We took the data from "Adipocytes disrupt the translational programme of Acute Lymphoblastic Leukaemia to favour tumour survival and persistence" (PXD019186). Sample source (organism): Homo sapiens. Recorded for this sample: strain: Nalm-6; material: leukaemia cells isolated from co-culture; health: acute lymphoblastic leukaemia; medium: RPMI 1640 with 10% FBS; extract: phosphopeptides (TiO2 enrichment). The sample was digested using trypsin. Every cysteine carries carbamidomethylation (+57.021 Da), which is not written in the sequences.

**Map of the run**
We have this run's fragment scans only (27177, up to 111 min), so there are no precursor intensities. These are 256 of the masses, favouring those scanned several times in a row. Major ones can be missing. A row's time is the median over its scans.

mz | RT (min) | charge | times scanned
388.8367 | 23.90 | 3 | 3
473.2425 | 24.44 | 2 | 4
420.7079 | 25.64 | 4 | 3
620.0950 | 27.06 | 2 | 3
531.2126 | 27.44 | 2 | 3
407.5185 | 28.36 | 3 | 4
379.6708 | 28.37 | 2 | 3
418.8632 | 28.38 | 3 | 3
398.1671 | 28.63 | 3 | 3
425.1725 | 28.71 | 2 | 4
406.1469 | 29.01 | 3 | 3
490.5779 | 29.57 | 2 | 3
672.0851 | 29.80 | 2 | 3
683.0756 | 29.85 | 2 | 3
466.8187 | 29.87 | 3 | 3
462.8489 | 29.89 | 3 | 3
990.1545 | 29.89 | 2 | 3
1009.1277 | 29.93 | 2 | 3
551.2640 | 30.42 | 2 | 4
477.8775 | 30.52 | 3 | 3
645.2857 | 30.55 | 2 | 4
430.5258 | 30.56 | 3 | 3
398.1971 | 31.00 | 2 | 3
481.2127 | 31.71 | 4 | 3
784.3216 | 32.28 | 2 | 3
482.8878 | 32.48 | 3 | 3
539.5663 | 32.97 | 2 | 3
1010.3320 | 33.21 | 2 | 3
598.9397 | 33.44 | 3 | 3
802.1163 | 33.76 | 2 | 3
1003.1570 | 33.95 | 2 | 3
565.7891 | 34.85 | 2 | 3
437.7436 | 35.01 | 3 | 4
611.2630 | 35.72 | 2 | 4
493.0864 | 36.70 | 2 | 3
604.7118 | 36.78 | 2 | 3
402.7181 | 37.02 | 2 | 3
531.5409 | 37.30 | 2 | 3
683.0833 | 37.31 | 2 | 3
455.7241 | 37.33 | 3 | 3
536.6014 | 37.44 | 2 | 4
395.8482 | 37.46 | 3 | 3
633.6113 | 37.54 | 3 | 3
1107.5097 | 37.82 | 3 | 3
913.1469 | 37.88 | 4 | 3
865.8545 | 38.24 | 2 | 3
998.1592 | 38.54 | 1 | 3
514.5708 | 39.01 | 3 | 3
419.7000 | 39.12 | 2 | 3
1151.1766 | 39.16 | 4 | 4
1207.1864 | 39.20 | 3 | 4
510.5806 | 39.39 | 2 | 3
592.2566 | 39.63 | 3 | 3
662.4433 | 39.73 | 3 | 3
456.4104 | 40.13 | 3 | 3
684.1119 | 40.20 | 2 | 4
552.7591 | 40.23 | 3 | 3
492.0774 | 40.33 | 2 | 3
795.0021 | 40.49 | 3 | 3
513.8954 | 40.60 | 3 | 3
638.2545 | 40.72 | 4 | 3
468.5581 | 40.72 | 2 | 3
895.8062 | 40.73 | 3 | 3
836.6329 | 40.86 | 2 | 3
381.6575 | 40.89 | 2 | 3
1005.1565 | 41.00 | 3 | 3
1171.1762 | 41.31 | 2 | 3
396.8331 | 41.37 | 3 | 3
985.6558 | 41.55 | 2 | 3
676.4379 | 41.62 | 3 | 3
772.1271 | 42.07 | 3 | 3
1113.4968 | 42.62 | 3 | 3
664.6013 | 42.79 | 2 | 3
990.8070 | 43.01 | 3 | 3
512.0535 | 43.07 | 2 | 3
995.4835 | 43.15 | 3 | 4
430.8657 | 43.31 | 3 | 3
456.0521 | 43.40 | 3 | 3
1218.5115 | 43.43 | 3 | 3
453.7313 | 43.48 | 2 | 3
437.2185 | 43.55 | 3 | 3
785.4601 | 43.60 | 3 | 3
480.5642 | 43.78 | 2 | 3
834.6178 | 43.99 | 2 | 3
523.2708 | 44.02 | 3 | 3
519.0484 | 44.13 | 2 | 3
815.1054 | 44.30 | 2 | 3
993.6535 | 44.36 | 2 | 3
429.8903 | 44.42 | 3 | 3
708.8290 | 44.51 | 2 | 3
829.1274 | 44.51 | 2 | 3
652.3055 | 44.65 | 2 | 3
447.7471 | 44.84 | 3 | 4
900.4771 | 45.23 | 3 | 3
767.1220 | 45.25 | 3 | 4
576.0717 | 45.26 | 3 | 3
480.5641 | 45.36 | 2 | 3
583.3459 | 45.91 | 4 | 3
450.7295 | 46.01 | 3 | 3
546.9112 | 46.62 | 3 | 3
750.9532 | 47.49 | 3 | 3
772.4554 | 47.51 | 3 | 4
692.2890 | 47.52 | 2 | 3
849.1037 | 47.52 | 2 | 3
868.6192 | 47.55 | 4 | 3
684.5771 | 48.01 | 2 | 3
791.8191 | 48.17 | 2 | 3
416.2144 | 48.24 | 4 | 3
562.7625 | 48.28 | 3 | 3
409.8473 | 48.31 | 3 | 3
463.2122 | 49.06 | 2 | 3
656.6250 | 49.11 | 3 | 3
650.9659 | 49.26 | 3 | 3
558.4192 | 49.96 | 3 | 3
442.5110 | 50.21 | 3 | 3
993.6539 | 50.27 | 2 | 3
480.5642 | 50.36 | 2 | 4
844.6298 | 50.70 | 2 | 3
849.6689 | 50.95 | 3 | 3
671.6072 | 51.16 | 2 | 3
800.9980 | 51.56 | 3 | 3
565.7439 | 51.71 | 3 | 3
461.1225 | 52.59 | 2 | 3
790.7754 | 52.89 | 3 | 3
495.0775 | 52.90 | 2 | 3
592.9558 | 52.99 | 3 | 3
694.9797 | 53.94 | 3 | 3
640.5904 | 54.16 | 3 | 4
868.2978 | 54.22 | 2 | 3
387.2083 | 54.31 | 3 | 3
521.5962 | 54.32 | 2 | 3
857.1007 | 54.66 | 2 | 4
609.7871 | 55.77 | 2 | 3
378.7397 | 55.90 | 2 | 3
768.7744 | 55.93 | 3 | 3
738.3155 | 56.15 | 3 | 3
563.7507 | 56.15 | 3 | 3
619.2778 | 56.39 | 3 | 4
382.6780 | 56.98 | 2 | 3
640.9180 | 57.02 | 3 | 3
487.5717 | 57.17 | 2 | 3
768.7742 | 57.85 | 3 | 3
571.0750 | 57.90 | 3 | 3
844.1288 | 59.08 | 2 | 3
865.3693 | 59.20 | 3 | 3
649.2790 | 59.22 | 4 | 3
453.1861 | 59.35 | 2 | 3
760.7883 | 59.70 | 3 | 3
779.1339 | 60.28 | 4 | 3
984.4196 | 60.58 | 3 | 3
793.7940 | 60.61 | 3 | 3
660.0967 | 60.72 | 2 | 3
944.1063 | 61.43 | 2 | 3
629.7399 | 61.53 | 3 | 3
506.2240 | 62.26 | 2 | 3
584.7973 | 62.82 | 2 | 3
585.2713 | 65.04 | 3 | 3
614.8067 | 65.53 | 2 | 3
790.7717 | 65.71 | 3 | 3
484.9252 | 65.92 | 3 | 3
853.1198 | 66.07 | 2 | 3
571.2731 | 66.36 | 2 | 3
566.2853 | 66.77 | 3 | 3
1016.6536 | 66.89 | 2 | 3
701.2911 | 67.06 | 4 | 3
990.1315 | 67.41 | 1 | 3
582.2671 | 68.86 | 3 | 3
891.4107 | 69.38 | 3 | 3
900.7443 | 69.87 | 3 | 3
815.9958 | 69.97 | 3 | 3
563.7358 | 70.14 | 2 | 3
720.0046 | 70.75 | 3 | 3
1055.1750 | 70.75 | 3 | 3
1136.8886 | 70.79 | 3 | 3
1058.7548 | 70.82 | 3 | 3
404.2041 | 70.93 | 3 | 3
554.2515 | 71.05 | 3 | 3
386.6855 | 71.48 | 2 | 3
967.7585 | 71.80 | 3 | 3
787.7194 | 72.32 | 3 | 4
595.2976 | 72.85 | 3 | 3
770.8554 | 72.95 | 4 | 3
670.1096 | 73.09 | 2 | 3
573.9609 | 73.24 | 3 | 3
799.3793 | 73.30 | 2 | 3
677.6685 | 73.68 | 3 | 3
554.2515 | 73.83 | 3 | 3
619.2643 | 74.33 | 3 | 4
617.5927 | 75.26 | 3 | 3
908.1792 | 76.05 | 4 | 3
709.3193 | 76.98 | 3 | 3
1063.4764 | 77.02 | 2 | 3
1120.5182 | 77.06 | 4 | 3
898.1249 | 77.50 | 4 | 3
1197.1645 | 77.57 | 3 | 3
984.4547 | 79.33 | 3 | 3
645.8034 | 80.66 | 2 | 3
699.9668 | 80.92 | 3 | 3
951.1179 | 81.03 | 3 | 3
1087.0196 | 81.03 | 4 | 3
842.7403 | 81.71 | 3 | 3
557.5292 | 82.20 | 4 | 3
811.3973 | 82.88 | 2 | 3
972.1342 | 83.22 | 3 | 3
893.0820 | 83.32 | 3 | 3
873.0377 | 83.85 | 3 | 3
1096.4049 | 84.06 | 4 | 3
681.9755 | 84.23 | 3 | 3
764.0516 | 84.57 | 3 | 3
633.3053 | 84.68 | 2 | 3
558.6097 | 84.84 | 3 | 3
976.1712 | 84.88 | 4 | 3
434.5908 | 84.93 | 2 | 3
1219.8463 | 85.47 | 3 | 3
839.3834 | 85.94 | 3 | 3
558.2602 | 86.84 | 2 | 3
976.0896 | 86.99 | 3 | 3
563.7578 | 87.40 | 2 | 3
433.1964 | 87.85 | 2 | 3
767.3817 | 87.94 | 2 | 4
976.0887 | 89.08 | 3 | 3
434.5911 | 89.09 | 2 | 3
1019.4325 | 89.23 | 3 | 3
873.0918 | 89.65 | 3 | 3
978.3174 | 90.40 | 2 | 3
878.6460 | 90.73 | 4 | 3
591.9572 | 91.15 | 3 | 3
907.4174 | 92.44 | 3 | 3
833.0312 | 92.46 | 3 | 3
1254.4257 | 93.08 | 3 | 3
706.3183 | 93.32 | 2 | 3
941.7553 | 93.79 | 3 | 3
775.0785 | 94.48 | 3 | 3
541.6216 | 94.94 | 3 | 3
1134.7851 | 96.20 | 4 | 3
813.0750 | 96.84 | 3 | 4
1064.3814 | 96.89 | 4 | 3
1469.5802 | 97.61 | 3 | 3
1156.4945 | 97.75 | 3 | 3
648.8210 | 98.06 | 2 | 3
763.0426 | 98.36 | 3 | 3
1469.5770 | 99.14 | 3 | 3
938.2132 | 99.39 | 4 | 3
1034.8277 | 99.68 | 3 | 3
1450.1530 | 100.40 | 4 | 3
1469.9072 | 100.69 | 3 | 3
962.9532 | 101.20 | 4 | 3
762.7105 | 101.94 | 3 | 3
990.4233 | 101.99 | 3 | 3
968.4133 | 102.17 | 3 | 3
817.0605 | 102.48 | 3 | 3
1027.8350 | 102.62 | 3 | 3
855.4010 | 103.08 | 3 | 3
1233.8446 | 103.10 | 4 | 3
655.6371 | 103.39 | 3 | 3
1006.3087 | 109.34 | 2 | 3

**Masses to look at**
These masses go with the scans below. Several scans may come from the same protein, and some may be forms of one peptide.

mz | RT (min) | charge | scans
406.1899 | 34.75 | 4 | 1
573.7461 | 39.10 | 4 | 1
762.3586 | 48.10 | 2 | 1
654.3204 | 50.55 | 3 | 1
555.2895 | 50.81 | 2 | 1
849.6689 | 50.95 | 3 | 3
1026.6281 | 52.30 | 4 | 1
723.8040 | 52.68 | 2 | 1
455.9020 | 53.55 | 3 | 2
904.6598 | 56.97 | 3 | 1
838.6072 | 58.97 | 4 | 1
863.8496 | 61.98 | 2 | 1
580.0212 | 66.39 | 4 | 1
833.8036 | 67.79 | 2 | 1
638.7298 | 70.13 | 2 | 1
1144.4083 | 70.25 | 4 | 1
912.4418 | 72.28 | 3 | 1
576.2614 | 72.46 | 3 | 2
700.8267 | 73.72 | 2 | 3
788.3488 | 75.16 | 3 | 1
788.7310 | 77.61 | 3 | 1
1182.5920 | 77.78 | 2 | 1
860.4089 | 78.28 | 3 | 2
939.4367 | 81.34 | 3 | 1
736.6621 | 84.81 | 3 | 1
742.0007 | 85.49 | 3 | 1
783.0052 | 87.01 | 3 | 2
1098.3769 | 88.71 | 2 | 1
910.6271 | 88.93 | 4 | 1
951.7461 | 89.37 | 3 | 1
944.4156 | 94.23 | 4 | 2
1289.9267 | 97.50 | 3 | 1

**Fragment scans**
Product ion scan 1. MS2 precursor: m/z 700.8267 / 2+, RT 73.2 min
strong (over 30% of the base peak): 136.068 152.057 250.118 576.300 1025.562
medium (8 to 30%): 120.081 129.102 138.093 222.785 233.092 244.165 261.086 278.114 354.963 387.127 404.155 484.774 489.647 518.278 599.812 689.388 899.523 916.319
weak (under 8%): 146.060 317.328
Sequences that fit:
1. NYGS(ph)PLISGSTPK: confident, 99%
From: Mediator of RNA polymerase II transcription subunit 1 (MED1, Q15648)
What each peak is: y2 244.17 | y6 576.30 | y7 689.39 | y9 899.52 | b2 278.11 | y1-H2O 129.10 | y10-H3PO4++ 484.77 | y11-H3PO4 1025.56 | b2-NH3 261.09 | b4-H3PO4 404.16 | a2 250.12

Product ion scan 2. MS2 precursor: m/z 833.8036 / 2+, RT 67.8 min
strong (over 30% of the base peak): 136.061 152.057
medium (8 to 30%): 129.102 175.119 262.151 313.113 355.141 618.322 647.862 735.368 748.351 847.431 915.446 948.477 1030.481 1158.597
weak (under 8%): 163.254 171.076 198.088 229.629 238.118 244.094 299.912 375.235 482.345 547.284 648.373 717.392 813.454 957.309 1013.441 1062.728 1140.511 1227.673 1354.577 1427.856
Sequences that fit:
1. S(ph)QDQDS(ph)EVNELSR: confident, 99%
From: Zinc finger CCCH domain-containing protein 18 (ZC3H18, Q86VM9)
What each peak is: y1 175.12 | y2 262.15 | y3 375.24 | y5 618.32 | y6 717.39 | y8 1013.44 | y8-H3PO4 915.45 | y9-H3PO4 1030.48 | b2-H3PO4 198.09 | b3-H3PO4 313.11

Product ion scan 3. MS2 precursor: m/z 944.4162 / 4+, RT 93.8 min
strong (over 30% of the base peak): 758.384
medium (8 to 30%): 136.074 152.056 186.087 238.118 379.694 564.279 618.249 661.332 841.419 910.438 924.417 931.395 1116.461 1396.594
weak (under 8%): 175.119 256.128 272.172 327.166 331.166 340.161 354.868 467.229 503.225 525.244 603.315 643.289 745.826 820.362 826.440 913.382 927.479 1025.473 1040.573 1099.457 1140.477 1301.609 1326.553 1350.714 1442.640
Sequences that fit:
1. GQPGNAYDGAGQPSAAYLSMSQGAVANANST(ph)PPPYER: leaning, 80%
2. GQPGNAYDGAGQPSAAYLSMSQGAVANANS(ph)TPPPYER: doubtful, 10%
The fragments leave the site open.
From: RNA-binding protein 14 (RBM14, Q96PK6)
What each peak is (top candidate): y1 175.12 | y3 467.23 | y4 564.28 | y5 661.33 | y5++ 331.17 | y6 758.38 | y6++ 379.69 | y9 1140.48 | y12 1396.59 | b2 186.09 | b4 340.16 | b6 525.24 | b10 931.40 | b12 1116.46 | b16 1442.64 | y7-H3PO4 841.42 | b10-H2O 913.38 | b12-NH3 1099.46 | int(PSA-H2O) 238.12 | int(PSA) 256.13 | int(PSAA) 327.17 | int(PGNAY) 503.23 | int(PSAAYL) 603.32 | int(PGNAYD) 618.25 | Imm-Y 136.07

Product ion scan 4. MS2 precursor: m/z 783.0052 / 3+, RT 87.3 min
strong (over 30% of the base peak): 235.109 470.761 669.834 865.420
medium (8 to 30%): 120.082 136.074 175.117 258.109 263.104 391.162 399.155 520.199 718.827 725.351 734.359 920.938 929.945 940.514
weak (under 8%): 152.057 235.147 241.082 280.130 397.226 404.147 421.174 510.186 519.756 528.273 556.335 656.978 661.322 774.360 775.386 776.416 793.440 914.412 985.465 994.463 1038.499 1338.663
Sequences that fit:
1. DFQEYVEPGEDFPAS(ph)PQRR: confident, 99%
From: Cytoplasmic dynein 1 light intermediate chain 1 (DYNC1LI1, Q9Y6G9)
What each peak is: y1 175.12 | y4 556.34 | y8 1038.50 | y8++ 519.76 | y12++ 718.83 | y15++ 914.41 | b2 263.10 | b3 391.16 | b4 520.20 | y7-H3PO4 793.44 | y7-H3PO4++ 397.23 | y8-H3PO4 940.51 | y8-H3PO4++ 470.76 | y9-H3PO4++ 528.27 | y12-H3PO4 1338.66 | y12-H3PO4++ 669.83 | y13-H3PO4++ 734.36 | y15-H3PO4++ 865.42 | y16-H3PO4++ 929.95 | a2 235.11 | int(QE) 258.11 | int(PGED) 399.16 | int(QEY) 421.17 | Imm-F 120.08 | Imm-Y 136.07

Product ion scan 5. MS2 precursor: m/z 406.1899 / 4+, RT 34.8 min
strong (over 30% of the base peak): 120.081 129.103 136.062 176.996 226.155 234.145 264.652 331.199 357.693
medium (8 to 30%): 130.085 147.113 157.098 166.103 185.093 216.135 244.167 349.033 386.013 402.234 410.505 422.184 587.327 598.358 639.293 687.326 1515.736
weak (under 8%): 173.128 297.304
Sequences that fit:
1. KPS(ph)DDKHFGQAPSK: fairly confident, 90%
From: Regulation of nuclear pre-mRNA domain-containing protein 2 (RPRD2, Q5VT52)
What each peak is: y1 147.11 | y2 234.15 | y3 331.20 | y3++ 166.10 | y4 402.23 | b2 226.16 | y1-H2O 129.10 | y1-NH3 130.09 | y2-H2O 216.14 | y3-H2O++ 157.10 | Imm-F 120.08

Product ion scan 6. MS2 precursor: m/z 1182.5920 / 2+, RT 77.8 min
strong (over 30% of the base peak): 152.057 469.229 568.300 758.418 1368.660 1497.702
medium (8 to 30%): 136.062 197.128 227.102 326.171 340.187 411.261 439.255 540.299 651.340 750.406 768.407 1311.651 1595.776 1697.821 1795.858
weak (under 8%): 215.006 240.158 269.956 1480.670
Sequences that fit:
1. VPEIEVTVEGPNNNNPQTSAVR: fairly confident, 90%
From: General transcription factor II-I (GTF2I, P78347)
What each peak is: y7 758.42 | y12 1311.65 | y13 1368.66 | y14 1497.70 | y16 1697.82 | b2 197.13 | b3 326.17 | b4 439.26 | b5 568.30 | b7 768.41 | y14-NH3 1480.67 | b7-H2O 750.41 | a4 411.26 | a5 540.30 | int(PE) 227.10 | int(PEI) 340.19 | int(PEIE) 469.23

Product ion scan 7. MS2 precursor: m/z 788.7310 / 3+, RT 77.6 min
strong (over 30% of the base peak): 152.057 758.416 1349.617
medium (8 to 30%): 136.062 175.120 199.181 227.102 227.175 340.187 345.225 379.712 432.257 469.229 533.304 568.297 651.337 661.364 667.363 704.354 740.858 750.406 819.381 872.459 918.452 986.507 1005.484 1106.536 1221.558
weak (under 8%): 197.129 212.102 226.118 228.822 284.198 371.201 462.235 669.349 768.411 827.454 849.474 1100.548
Same neutral mass as scan 6, in a different charge state and at about the same time. Recurring here: scan 6's b2, b5, b7 and y7.
Sequences that fit:
1. VPEIEVTVEGPNNNNPQTSAVR: confident, 99%
From: General transcription factor II-I (GTF2I, P78347)
What each peak is: y1 175.12 | y3 345.23 | y4 432.26 | y5 533.30 | y6 661.36 | y7 758.42 | y7++ 379.71 | y8 872.46 | y9 986.51 | y10 1100.55 | b2 197.13 | b5 568.30 | b6 667.36 | b7 768.41 | y7-NH3++ 371.20 | b7-H2O 750.41 | b8-H2O 849.47 | int(PN) 212.10 | int(PQ) 226.12 | int(PE) 227.10 | int(PEI) 340.19 | int(PEIE) 469.23 | int(PEIEVT) 669.35

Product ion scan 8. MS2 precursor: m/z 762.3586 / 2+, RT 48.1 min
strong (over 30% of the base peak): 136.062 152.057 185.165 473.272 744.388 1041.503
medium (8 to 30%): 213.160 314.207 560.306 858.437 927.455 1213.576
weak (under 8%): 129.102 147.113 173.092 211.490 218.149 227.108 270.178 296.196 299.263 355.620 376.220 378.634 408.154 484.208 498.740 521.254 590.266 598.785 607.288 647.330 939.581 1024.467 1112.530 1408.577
Sequences that fit:
1. VLTANS(ph)NPSSPSAAK: confident, 99%
From: MRG/MORF4L-binding protein (MRGBP, Q9NV56)
What each peak is: y1 147.11 | y2 218.15 | y4 376.22 | y5 473.27 | y6 560.31 | y7 647.33 | y8 744.39 | y9 858.44 | b2 213.16 | b3 314.21 | y1-H2O 129.10 | y10-H3PO4 927.46 | y11-H3PO4 1041.50 | y11-H3PO4++ 521.25 | y12-H3PO4 1112.53 | y13-H3PO4 1213.58 | y13-H3PO4++ 607.29 | b3-H2O 296.20 | a2 185.17 | int(TA) 173.09

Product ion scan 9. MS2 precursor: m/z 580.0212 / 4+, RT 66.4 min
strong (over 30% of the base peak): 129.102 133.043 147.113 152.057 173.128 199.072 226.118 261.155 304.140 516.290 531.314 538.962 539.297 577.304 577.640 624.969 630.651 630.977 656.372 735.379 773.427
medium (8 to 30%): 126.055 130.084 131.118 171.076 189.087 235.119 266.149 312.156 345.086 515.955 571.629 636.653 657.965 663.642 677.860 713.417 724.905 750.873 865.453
Sequences that fit:
1. ESLCDS(ph)PHQNLSRPLLENK: leaning, 70%
2. ES(ph)LCDSPHQNLSRPLLENK: doubtful, 20%
The fragments leave the site open.
From: U2 snRNP-associated SURP motif-containing protein (U2SURP, O15042)
What each peak is (top candidate): y1 147.11 | y2 261.16 | y6 713.42 | y11++ 656.37 | y12++ 724.91 | y13++ 773.43 | y13+++ 515.96 | y1-H2O 129.10 | y1-NH3 130.08 | y15-H3PO4++ 865.45 | b2-H2O 199.07 | b3-H2O 312.16 | a2 189.09 | Imm-C(cam) 133.04

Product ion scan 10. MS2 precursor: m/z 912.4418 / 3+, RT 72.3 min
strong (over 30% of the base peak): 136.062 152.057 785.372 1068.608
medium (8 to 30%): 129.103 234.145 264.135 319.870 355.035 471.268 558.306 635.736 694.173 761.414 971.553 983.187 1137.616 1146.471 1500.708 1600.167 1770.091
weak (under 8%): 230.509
Sequences that fit:
1. RGAWGNNMNSGLNKS(ph)PPLGGAQTISK: tentative, 55%
From: Friend leukemia integration 1 transcription factor (FLI1, Q01543), if the peptide is right
What each peak is: y2 234.15 | y8 761.41 | y10 971.55 | y11 1068.61 | b14 1500.71 | y1-H2O 129.10 | y12-H3PO4 1137.62 | b15-H3PO4++ 785.37

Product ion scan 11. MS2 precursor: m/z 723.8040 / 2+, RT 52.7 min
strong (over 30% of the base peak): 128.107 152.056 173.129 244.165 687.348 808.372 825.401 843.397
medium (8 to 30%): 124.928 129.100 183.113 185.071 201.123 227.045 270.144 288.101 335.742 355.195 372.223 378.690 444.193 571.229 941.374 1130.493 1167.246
Sequences that fit:
1. VTSSMSS(ph)PSMQPK: fairly confident, 90%
2. VTSSMS(ph)SPSMQPK: doubtful, 5%
The fragments leave the site open.
From: Liprin-alpha-1 (PPFIA1, Q13136)
What each peak is (top candidate): y2 244.17 | y3 372.22 | y6 687.35 | y8 941.37 | b2 201.12 | y3-NH3 355.20 | y7-H3PO4++ 378.69 | y8-H3PO4 843.40 | y10-H2O++ 571.23 | b2-H2O 183.11 | b3-H2O 270.14 | a2 173.13 | int(PSMQ) 444.19

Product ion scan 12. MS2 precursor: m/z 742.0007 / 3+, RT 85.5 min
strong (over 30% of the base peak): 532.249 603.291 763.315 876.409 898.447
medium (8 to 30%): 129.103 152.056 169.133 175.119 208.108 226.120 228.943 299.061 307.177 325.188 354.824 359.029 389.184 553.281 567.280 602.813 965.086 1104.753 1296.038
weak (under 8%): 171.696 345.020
Sequences that fit:
1. IPYQPMPASS(ph)PVICAGGQDR: leaning, 65%
2. IPYQPMPAS(ph)SPVICAGGQDR: doubtful, 15%
3. IPY(ph)QPMPASSPVICAGGQDR: doubtful, 5%
The fragments leave the site open.
From: Poly(rC)-binding protein 1 (PCBP1, Q15365)
What each peak is (top candidate): y1 175.12 | y5 532.25 | y6 603.29 | y7 763.32 | y8 876.41 | b8 898.45 | int(QP) 226.12 | int(PYQ) 389.18

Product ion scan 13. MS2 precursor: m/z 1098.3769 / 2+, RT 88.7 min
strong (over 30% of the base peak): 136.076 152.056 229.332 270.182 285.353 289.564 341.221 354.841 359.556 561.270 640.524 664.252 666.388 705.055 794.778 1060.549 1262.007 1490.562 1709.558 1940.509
Sequences that fit:
1. GLVAAY(ph)SGES(ph)DS(ph)EEEQER: doubtful, 10%
2. GLVAAYS(ph)GES(ph)DS(ph)EEEQER: doubtful, 10%
3. GLVAAY(ph)S(ph)GESDS(ph)EEEQER: doubtful, 10%
4. GLVAAY(ph)S(ph)GES(ph)DSEEEQER: doubtful, 5%
The fragments leave the site open.
From: Isoform 5 of RNA-binding protein 10 (RBM10, P98175-5) (or a close relative), if the peptide is right
What each peak is (top candidate): y4 561.27 | b3 270.18 | b4 341.22 | Imm-Y 136.08

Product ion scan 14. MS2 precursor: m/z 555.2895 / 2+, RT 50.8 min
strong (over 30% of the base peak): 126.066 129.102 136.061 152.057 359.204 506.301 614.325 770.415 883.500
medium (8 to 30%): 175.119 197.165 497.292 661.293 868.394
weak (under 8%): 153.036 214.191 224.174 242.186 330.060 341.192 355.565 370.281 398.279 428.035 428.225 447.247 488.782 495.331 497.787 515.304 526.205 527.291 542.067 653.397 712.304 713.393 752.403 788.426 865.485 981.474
Sequences that fit:
1. KLGVSVS(ph)PSR: confident, 98%
From: Zinc finger CCCH domain-containing protein 18 (ZC3H18, Q86VM9)
What each peak is: y1 175.12 | y3 359.20 | y4 526.21 | y6 712.30 | y8 868.39 | y9 981.47 | b2 242.19 | b4 398.28 | y3-H2O 341.19 | y4-H3PO4 428.23 | y5-H3PO4 527.29 | y6-H3PO4 614.33 | y7-H3PO4 713.39 | y8-H3PO4 770.42 | y9-H3PO4 883.50 | b2-H2O 224.17 | b7-H3PO4 653.40 | a2 214.19 | a4 370.28 | prec-H3PO4++ 506.30

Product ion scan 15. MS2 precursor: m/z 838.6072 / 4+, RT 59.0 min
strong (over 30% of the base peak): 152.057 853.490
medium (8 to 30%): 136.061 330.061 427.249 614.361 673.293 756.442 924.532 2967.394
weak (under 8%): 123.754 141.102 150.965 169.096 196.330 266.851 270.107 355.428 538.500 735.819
Sequences that fit:
1. IDEHDGDQS(ph)NEDDEDKAEAPHAPAAPSALAR: tentative, 60%
From: Iroquois-class homeodomain protein IRX-1 (IRX1, P78414), if the peptide is right
What each peak is: y6 614.36 | y8 756.44 | y9 853.49 | y9++ 427.25 | y10 924.53 | int(AP-CO) 141.10 | int(AP) 169.10

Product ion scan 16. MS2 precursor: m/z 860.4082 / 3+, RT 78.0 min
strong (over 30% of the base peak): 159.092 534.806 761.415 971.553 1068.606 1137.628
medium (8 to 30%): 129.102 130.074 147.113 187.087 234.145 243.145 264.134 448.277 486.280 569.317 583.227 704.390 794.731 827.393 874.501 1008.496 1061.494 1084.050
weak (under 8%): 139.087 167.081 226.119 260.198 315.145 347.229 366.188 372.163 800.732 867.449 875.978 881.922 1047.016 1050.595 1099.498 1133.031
Sequences that fit:
1. GAWGNNMNSGLNKS(ph)PPLGGAQTISK: fairly confident, 95%
From: Friend leukemia integration 1 transcription factor (FLI1, Q01543)
What each peak is: y1 147.11 | y2 234.15 | y3 347.23 | y4 448.28 | y7 704.39 | y8 761.42 | y9 874.50 | y10 971.55 | y10++ 486.28 | y11 1068.61 | y11++ 534.81 | y22++ 1133.03 | b3 315.15 | b4 372.16 | y1-H2O 129.10 | y11-H2O 1050.60 | y12-H3PO4 1137.63 | y12-H3PO4++ 569.32 | y18-H3PO4++ 875.98 | y22-H3PO4++ 1084.05 | b6-NH3 583.23 | int(NK) 243.15 | Imm-W 159.09

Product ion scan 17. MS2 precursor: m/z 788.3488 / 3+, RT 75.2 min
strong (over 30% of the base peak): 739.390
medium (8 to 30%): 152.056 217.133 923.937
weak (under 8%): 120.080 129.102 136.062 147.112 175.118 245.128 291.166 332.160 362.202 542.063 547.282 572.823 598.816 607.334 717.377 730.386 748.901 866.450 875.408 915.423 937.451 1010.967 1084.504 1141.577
Sequences that fit:
1. PFSSPSMS(ph)PSHGMNIHNLASGK: tentative, 50%
2. PFSSPS(ph)MSPSHGMNIHNLASGK: doubtful, 20%
3. PFSSPSMSPS(ph)HGMNIHNLASGK: doubtful, 15%
The fragments leave the site open.
From: Ran-binding protein 9 (RANBP9, Q96S59)
What each peak is (top candidate): y1 147.11 | y3 291.17 | y4 362.20 | y11 1141.58 | b2 245.13 | b3 332.16 | y1-H2O 129.10 | y17-H3PO4++ 875.41 | y18-H3PO4++ 923.94 | y20-H3PO4++ 1010.97 | y21-H3PO4++ 1084.50 | a2 217.13 | Imm-F 120.08

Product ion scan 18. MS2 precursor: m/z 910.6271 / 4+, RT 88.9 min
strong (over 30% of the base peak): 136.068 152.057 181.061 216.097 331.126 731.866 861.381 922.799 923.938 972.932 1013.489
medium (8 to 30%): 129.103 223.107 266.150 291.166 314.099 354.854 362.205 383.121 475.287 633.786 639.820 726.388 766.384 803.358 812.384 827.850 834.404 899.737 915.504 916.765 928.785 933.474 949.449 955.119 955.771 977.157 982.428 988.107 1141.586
Sequences that fit:
1. SQDSYPVS(ph)PRPFSS(ph)PSMS(ph)PSHGMNIHNLASGK: tentative, 55%
2. SQDSYPVS(ph)PRPFS(ph)SPSMS(ph)PSHGMNIHNLASGK: doubtful, 5%
3. SQDS(ph)YPVSPRPFSS(ph)PSMS(ph)PSHGMNIHNLASGK: doubtful, 5%
The fragments leave the site open.
From: Ran-binding protein 9 (RANBP9, Q96S59), if the peptide is right
What each peak is (top candidate): y3 291.17 | y4 362.21 | y5 475.29 | y7 726.39 | y11 1141.59 | y12++ 639.82 | y14++ 731.87 | y18++ 972.93 | b2 216.10 | b3 331.13 | y1-H2O 129.10 | y15-H3PO4++ 766.38 | y18-H3PO4++ 923.94 | b3-NH3 314.10

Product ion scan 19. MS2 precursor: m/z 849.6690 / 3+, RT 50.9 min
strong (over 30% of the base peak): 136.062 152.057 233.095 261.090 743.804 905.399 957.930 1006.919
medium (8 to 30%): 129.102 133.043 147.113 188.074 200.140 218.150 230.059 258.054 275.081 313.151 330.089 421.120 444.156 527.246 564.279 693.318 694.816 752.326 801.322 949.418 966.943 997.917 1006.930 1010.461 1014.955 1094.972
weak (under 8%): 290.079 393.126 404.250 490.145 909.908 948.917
Sequences that fit:
1. MECNPSQVN(deam)GSRNS(ph)PDECSVAK: fairly confident, 90%
From: Transcriptional regulator ERG (ERG, P11308)
What each peak is: y1 147.11 | y2 218.15 | y4 404.25 | y5 564.28 | y6 693.32 | y8 905.40 | y13++ 743.80 | y14++ 801.32 | y18++ 1006.92 | b2 261.09 | b3 421.12 | y1-H2O 129.10 | y2-H2O 200.14 | y13-H3PO4++ 694.82 | y14-H3PO4++ 752.33 | y18-H3PO4++ 957.93 | y18-H2O++ 997.92 | y19-H3PO4++ 1014.96 | y20-H3PO4++ 1094.97 | a2 233.10 | a3 393.13 | int(CN) 275.08 | int(EC) 290.08 | int(PSQ) 313.15 | int(PSQVN(deam)) 527.25 | Imm-C(cam) 133.04

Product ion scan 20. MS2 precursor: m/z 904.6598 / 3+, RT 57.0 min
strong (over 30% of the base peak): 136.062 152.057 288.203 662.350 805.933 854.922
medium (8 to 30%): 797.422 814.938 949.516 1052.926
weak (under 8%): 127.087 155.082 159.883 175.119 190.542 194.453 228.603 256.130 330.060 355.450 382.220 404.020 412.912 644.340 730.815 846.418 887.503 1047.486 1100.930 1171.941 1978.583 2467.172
Sequences that fit:
1. GPTSS(ph)PCEEEGDEGEEDRTS(ph)DLR: tentative, 40%
2. GPTSS(ph)PCEEEGDEGEEDRT(ph)SDLR: doubtful, 25%
3. GPTS(ph)SPCEEEGDEGEEDRTS(ph)DLR: doubtful, 10%
4. GPTS(ph)SPCEEEGDEGEEDRT(ph)SDLR: doubtful, 5%
The fragments leave the site open.
From: Zinc finger CCCH domain-containing protein 18 (ZC3H18, Q86VM9)
What each peak is (top candidate): y1 175.12 | y2 288.20 | b2 155.08 | b3 256.13 | y13-H3PO4++ 730.82 | y18-H3PO4++ 1052.93 | a2 127.09

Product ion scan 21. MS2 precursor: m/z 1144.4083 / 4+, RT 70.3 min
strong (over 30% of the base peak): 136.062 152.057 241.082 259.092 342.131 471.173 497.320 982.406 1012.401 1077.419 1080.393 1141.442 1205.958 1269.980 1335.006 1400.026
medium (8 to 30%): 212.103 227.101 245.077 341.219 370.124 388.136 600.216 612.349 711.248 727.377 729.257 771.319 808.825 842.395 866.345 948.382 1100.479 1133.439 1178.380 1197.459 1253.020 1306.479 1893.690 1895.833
Sequences that fit:
1. S(ph)AAGS(ph)EKEEEPEDEEEEEEEEEYDEEEEEEDDDRPPK: fairly confident, 90%
From: Transcription elongation factor SPT5 (SUPT5H, O00267)
What each peak is: y3 341.22 | y4 497.32 | y5 612.35 | y6 727.38 | y7 842.40 | y9 1100.48 | y13++ 808.83 | y14++ 866.35 | y16++ 1012.40 | y18++ 1141.44 | y19++ 1205.96 | y21++ 1335.01 | b10 1178.38 | y19-NH3++ 1197.46 | b3-H3PO4 212.10 | b10-H3PO4 1080.39 | b12-H3PO4 1306.48 | int(EP) 227.10 | int(EE-H2O) 241.08 | int(ED) 245.08 | int(EE) 259.09 | int(PED) 342.13 | int(EEE-H2O) 370.12 | int(EEE) 388.14 | int(EPED) 471.17 | int(PEDEE) 600.22 | int(PEDEEE) 729.26

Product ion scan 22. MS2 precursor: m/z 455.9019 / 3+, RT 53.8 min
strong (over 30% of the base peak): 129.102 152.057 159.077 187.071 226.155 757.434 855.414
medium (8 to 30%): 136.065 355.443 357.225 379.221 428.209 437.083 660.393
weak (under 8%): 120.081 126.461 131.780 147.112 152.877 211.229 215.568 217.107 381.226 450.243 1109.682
Sequences that fit:
1. DAVPKPPLS(ph)PHK: confident, 98%
From: BEN domain-containing protein 5 (BEND5, Q7L4P6)
What each peak is: y1 147.11 | y3 381.23 | y7 855.41 | y7++ 428.21 | b2 187.07 | y1-H2O 129.10 | y4-H3PO4 450.24 | y6-H3PO4 660.39 | y7-H3PO4 757.43 | y7-H3PO4++ 379.22 | a2 159.08 | int(PK) 226.16

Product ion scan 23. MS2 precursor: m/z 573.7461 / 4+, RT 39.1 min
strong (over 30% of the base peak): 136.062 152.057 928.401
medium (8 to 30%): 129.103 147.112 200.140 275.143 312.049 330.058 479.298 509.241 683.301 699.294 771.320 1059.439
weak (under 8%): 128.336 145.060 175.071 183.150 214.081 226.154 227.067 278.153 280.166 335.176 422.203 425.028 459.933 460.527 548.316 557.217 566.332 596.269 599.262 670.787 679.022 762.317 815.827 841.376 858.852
Sequences that fit:
1. AKS(ph)PISSGSGGSHMSGTSSSSGMK: fairly confident, 95%
From: Mediator of RNA polymerase II transcription subunit 1 (MED1, Q15648)
What each peak is: y1 147.11 | y2 278.15 | y3 335.18 | y4 422.20 | y5 509.24 | y6 596.27 | y7 683.30 | y9 841.38 | y10 928.40 | y11 1059.44 | y14++ 670.79 | y15++ 699.29 | y17++ 771.32 | b2 200.14 | y1-H2O 129.10 | y17-H2O++ 762.32 | b5-H3PO4 479.30 | b6-H3PO4 566.33

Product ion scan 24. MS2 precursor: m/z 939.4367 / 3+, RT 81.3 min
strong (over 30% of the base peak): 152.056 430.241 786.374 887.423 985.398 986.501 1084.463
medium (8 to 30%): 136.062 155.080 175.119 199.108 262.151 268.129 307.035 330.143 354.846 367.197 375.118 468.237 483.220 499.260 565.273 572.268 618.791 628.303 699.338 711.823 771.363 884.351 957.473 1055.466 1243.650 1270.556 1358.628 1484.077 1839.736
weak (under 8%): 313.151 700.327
Sequences that fit:
1. GTTATSAQANSTPTSVASVVTSAES(ph)PASR: fairly confident, 90%
From: Transcriptional repressor p66-alpha (GATAD2A, Q86YP4)
What each peak is: y1 175.12 | y2 262.15 | y4 430.24 | y8 884.35 | y9 985.40 | y10 1084.46 | y12 1270.56 | y5-H3PO4 499.26 | y6-H3PO4 628.30 | y7-H3PO4 699.34 | y8-H3PO4 786.37 | y9-H3PO4 887.42 | b4-H2O 313.15 | b7-H2O 572.27 | b8-H2O 700.33 | b9-H2O 771.36 | b15-H2O 1358.63 | int(TP) 199.11

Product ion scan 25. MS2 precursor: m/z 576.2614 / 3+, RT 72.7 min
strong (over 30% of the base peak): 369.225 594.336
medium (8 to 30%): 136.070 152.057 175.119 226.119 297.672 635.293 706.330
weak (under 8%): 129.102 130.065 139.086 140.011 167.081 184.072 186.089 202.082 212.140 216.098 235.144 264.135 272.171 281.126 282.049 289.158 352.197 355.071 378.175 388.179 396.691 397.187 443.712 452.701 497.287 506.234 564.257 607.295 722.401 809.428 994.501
Sequences that fit:
1. GGS(ph)PPWAANSQPQPPR: confident, 99%
From: Myosin light chain kinase, smooth muscle (MYLK, Q15746)
What each peak is: y1 175.12 | y2 272.17 | y3 369.23 | y4 497.29 | y5 594.34 | y5++ 297.67 | y6 722.40 | y7 809.43 | y9 994.50 | b3 282.05 | y3-NH3 352.20 | y5-NH3++ 289.16 | b3-H3PO4 184.07 | b4-H3PO4 281.13 | b5-H3PO4 378.18 | b6-H3PO4 564.26 | b7-H3PO4 635.29 | b8-H3PO4 706.33 | int(AN) 186.09 | int(NS) 202.08 | int(SQ) 216.10 | int(QP) 226.12

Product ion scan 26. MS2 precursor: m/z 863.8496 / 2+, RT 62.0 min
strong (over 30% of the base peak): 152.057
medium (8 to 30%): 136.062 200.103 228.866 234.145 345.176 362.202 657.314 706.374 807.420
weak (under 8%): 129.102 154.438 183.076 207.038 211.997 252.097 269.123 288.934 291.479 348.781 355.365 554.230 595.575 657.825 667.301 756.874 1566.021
Sequences that fit:
1. AQS(ph)TDS(ph)LGTSGSLQSK: tentative, 60%
2. AQST(ph)DS(ph)LGTSGSLQSK: doubtful, 15%
3. AQS(ph)T(ph)DSLGTSGSLQSK: doubtful, 10%
The fragments leave the site open.
From: Rab GTPase-binding effector protein 1 (RABEP1, Q15276)
What each peak is (top candidate): y2 234.15 | y3 362.20 | y7 706.37 | y8 807.42 | b2 200.10 | y1-H2O 129.10 | y3-NH3 345.18 | b2-NH3 183.08 | b3-H3PO4 269.12

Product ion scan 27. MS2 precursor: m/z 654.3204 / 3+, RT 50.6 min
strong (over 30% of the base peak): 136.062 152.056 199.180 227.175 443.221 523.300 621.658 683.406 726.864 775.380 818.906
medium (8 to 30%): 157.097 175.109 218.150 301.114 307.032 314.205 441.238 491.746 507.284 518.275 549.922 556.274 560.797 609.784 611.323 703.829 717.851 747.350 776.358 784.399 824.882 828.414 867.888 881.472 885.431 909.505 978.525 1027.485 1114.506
Sequences that fit:
1. IISPGSSTPSSTRS(ph)PPPGR: tentative, 60%
2. IISPGSSTPS(ph)STRSPPPGR: doubtful, 10%
3. IISPGSSTPSS(ph)TRSPPPGR: doubtful, 10%
4. IISPGSSTPSST(ph)RSPPPGR: doubtful, 5%
The fragments leave the site open.
From: Regulation of nuclear pre-mRNA domain-containing protein 2 (RPRD2, Q5VT52)
What each peak is (top candidate): y5 523.30 | y11++ 609.78 | y13++ 703.83 | y14++ 747.35 | y16+++ 549.92 | y17++ 867.89 | b2 227.18 | b3 314.21 | y11-H3PO4++ 560.80 | y12-H3PO4++ 611.32 | y15-H3PO4++ 726.86 | y16-H3PO4++ 775.38 | y17-H3PO4++ 818.91 | a2 199.18 | prec-H3PO4+++ 621.66

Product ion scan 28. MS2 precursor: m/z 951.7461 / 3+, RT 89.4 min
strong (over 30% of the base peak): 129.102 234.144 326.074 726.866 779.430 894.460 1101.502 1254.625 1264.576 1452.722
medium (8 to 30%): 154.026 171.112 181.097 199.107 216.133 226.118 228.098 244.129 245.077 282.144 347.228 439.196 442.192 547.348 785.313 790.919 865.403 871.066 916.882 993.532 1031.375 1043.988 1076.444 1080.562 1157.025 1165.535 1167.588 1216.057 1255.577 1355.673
Sequences that fit:
1. SGT(ph)PTQDEMMDKPTSSSVDTMSLLSK: leaning, 75%
2. S(ph)GTPTQDEMMDKPTSSSVDTMSLLSK: doubtful, 25%
The fragments leave the site open.
From: Regulation of nuclear pre-mRNA domain-containing protein 2 (RPRD2, Q5VT52)
What each peak is (top candidate): y2 234.14 | y3 347.23 | y5 547.35 | y7 779.43 | y8 894.46 | y9 993.53 | y10 1080.56 | y11 1167.59 | y12 1254.63 | y13 1355.67 | y14 1452.72 | y14++ 726.87 | y15++ 790.92 | y19++ 1043.99 | y20++ 1101.50 | y21++ 1165.54 | y22++ 1216.06 | y23++ 1264.58 | b3 326.07 | y1-H2O 129.10 | y2-H2O 216.13 | y21-NH3++ 1157.03 | y23-H2O++ 1255.58 | b3-H3PO4 228.10 | int(PT-CO) 171.11 | int(PT-H2O) 181.10 | int(PT) 199.11 | int(DK) 244.13 | int(DE) 245.08 | int(PTQD) 442.19

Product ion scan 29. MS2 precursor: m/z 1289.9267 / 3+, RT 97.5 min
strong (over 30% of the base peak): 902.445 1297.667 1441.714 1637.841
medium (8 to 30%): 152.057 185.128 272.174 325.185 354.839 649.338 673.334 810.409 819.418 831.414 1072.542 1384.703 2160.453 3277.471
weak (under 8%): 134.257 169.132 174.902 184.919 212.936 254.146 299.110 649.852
Sequences that fit:
1. ALASIYS(ph)PDHSSNNFSSSPSTPVGSPQGLAGTSQWPR: doubtful, 30%
2. ALASIYSPDHSSNNFSSS(ph)PSTPVGSPQGLAGTSQWPR: doubtful, 20%
3. ALAS(ph)IYSPDHSSNNFSSSPSTPVGSPQGLAGTSQWPR: doubtful, 5%
4. ALASIYSPDHSSNNFSS(ph)SPSTPVGSPQGLAGTSQWPR: doubtful, 5%
The fragments leave the site open.
From: Isoform E47 of Transcription factor E2-alpha (TCF3, P15923-2) (or a close relative), if the peptide is right
What each peak is (top candidate): y2 272.17 | y5 673.33 | y7 831.41 | y8 902.45 | y10 1072.54 | y12 1297.67 | y12++ 649.34 | y13 1384.70 | y14 1441.71 | y16 1637.84 | y16++ 819.42 | b2 185.13 | y16-H2O++ 810.41 | b4-H2O 325.19

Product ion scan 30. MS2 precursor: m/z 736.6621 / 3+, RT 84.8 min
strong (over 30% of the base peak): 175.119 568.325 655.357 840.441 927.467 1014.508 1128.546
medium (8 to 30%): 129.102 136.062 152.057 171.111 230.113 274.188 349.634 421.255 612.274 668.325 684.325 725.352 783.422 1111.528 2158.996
Sequences that fit:
1. TQS(ph)QQGLQENSSGQSFFVR: fairly confident, 95%
From: B-cell receptor CD22 (CD22, P20273)
What each peak is: y1 175.12 | y2 274.19 | y3 421.26 | y4 568.33 | y5 655.36 | y6 783.42 | y7 840.44 | y8 927.47 | y9 1014.51 | y10 1128.55 | b2 230.11 | y10-NH3 1111.53 | y12-H2O++ 684.33 | b6-H3PO4 612.27 | b7-H3PO4 725.35

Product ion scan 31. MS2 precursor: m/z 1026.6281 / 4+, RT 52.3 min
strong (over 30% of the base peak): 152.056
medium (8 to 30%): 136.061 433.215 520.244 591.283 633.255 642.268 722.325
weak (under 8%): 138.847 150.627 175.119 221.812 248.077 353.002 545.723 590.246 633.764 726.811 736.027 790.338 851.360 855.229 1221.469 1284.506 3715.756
Sequences that fit:
1. HNSDAHSTTSSASPAQS(ph)PCYSNQSDDGS(ph)DTEMASGSNR: doubtful, 10%
2. HNSDAHSTTSSASPAQS(ph)PCYSNQS(ph)DDGSDTEMASGSNR: doubtful, 10%
3. HNSDAHSTTSSASPAQS(ph)PCYS(ph)NQSDDGSDTEMASGSNR: doubtful, 10%
The fragments leave the site open.
From: SIN3-HDAC complex-associated factor (SINHCAF, Q9NP50), if the peptide is right
What each peak is (top candidate): y1 175.12 | y4 433.22 | y5 520.24 | y6 591.28 | y7 722.33 | y8 851.36 | b13++ 642.27 | b16++ 790.34 | b13-H2O++ 633.26

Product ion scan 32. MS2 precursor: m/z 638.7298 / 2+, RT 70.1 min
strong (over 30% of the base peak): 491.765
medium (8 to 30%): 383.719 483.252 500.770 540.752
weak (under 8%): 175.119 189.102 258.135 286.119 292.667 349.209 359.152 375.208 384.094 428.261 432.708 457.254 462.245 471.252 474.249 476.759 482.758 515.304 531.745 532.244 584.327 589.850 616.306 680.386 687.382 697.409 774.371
Sequences that fit:
1. S(ph)FS(ph)IS(ph)PSRR: fairly confident, 85%
From: Protein SON (SON, P18583)
What each peak is: y1 175.12 | y4 515.30 | y5-H3PO4 584.33 | y5-H3PO4++ 292.67 | y6-H3PO4 697.41 | y6-H3PO4++ 349.21 | y7-H3PO4++ 432.71 | b3-H3PO4 384.09

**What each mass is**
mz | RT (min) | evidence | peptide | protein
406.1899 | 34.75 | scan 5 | KPS(ph)DDKHFGQAPSK | RPRD2
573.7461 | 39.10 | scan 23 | AKS(ph)PISSGSGGSHMSGTSSSSGMK | MED1
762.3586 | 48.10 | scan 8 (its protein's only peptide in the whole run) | VLTANS(ph)NPSSPSAAK | MRGBP (rests on one peptide)
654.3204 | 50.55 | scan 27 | IISPGSSTPSSTRS(ph)PPPGR (site uncertain) | RPRD2
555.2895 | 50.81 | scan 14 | KLGVSVS(ph)PSR | ZC3H18
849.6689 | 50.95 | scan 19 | MECNPSQVN(deam)GSRNS(ph)PDECSVAK | ERG
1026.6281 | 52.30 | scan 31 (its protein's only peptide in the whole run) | HNSDAHSTTSSASPAQS(ph)PCYSNQSDDGS(ph)DTEMASGSNR (only a guess) | SINHCAF, if the peptide is right (rests on one peptide)
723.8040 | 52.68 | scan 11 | VTSSMSS(ph)PSMQPK (site uncertain) | PPFIA1
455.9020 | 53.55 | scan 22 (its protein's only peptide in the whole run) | DAVPKPPLS(ph)PHK | BEND5 (rests on one peptide)
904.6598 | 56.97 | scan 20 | GPTSS(ph)PCEEEGDEGEEDRTS(ph)DLR (site uncertain) | ZC3H18
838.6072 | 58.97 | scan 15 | IDEHDGDQS(ph)NEDDEDKAEAPHAPAAPSALAR (uncertain) | IRX1, if the peptide is right
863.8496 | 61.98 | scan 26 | AQS(ph)TDS(ph)LGTSGSLQSK (site uncertain) | RABEP1
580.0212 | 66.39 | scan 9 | ESLCDS(ph)PHQNLSRPLLENK (site uncertain) | U2SURP
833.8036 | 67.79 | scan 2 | S(ph)QDQDS(ph)EVNELSR | ZC3H18
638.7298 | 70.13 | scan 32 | S(ph)FS(ph)IS(ph)PSRR | SON
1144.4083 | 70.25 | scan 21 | S(ph)AAGS(ph)EKEEEPEDEEEEEEEEEYDEEEEEEDDDRPPK | SUPT5H
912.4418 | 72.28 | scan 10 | RGAWGNNMNSGLNKS(ph)PPLGGAQTISK (uncertain) | FLI1, if the peptide is right
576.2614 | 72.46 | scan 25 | GGS(ph)PPWAANSQPQPPR | MYLK
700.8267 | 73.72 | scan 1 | NYGS(ph)PLISGSTPK | MED1
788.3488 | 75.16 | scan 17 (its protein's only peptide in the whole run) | PFSSPSMS(ph)PSHGMNIHNLASGK (site uncertain) | RANBP9 (rests on one peptide)
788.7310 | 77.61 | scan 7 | VPEIEVTVEGPNNNNPQTSAVR | GTF2I
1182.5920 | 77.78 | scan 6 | VPEIEVTVEGPNNNNPQTSAVR | GTF2I
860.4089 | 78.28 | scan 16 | GAWGNNMNSGLNKS(ph)PPLGGAQTISK | FLI1
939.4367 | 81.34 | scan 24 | GTTATSAQANSTPTSVASVVTSAES(ph)PASR | GATAD2A
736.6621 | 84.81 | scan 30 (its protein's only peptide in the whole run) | TQS(ph)QQGLQENSSGQSFFVR | CD22 (rests on one peptide)
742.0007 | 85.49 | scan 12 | IPYQPMPASS(ph)PVICAGGQDR (site uncertain) | PCBP1
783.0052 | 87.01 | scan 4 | DFQEYVEPGEDFPAS(ph)PQRR | DYNC1LI1
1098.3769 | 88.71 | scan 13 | GLVAAY(ph)SGES(ph)DS(ph)EEEQER (only a guess) | RBM10 (or a close relative), if the peptide is right
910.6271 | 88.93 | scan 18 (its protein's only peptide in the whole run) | SQDSYPVS(ph)PRPFSS(ph)PSMS(ph)PSHGMNIHNLASGK (uncertain) | RANBP9, if the peptide is right (rests on one peptide)
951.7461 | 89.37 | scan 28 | SGT(ph)PTQDEMMDKPTSSSVDTMSLLSK (site uncertain) | RPRD2
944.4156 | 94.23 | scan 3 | GQPGNAYDGAGQPSAAYLSMSQGAVANANST(ph)PPPYER (site uncertain) | RBM14
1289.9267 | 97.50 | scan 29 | ALASIYS(ph)PDHSSNNFSSSPSTPVGSPQGLAGTSQWPR (only a guess) | TCF3 (or a close relative), if the peptide is right

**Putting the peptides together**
- Scans 1 and 23: 2 peptides of Mediator of RNA polymerase II transcription subunit 1 (MED1, Q15648). These scans cover residues 1221-1244 and 1430-1442 of its 1581 residues.
- Scans 2, 14 and 20: 3 peptides of Zinc finger CCCH domain-containing protein 18 (ZC3H18, Q86VM9). These scans cover residues 78-113 and 528-537 of its 953 residues.
- Scans 5, 27 and 28: 3 peptides of Regulation of nuclear pre-mRNA domain-containing protein 2 (RPRD2, Q5VT52). These scans cover residues 730-774 and 1019-1032 of its 1461 residues.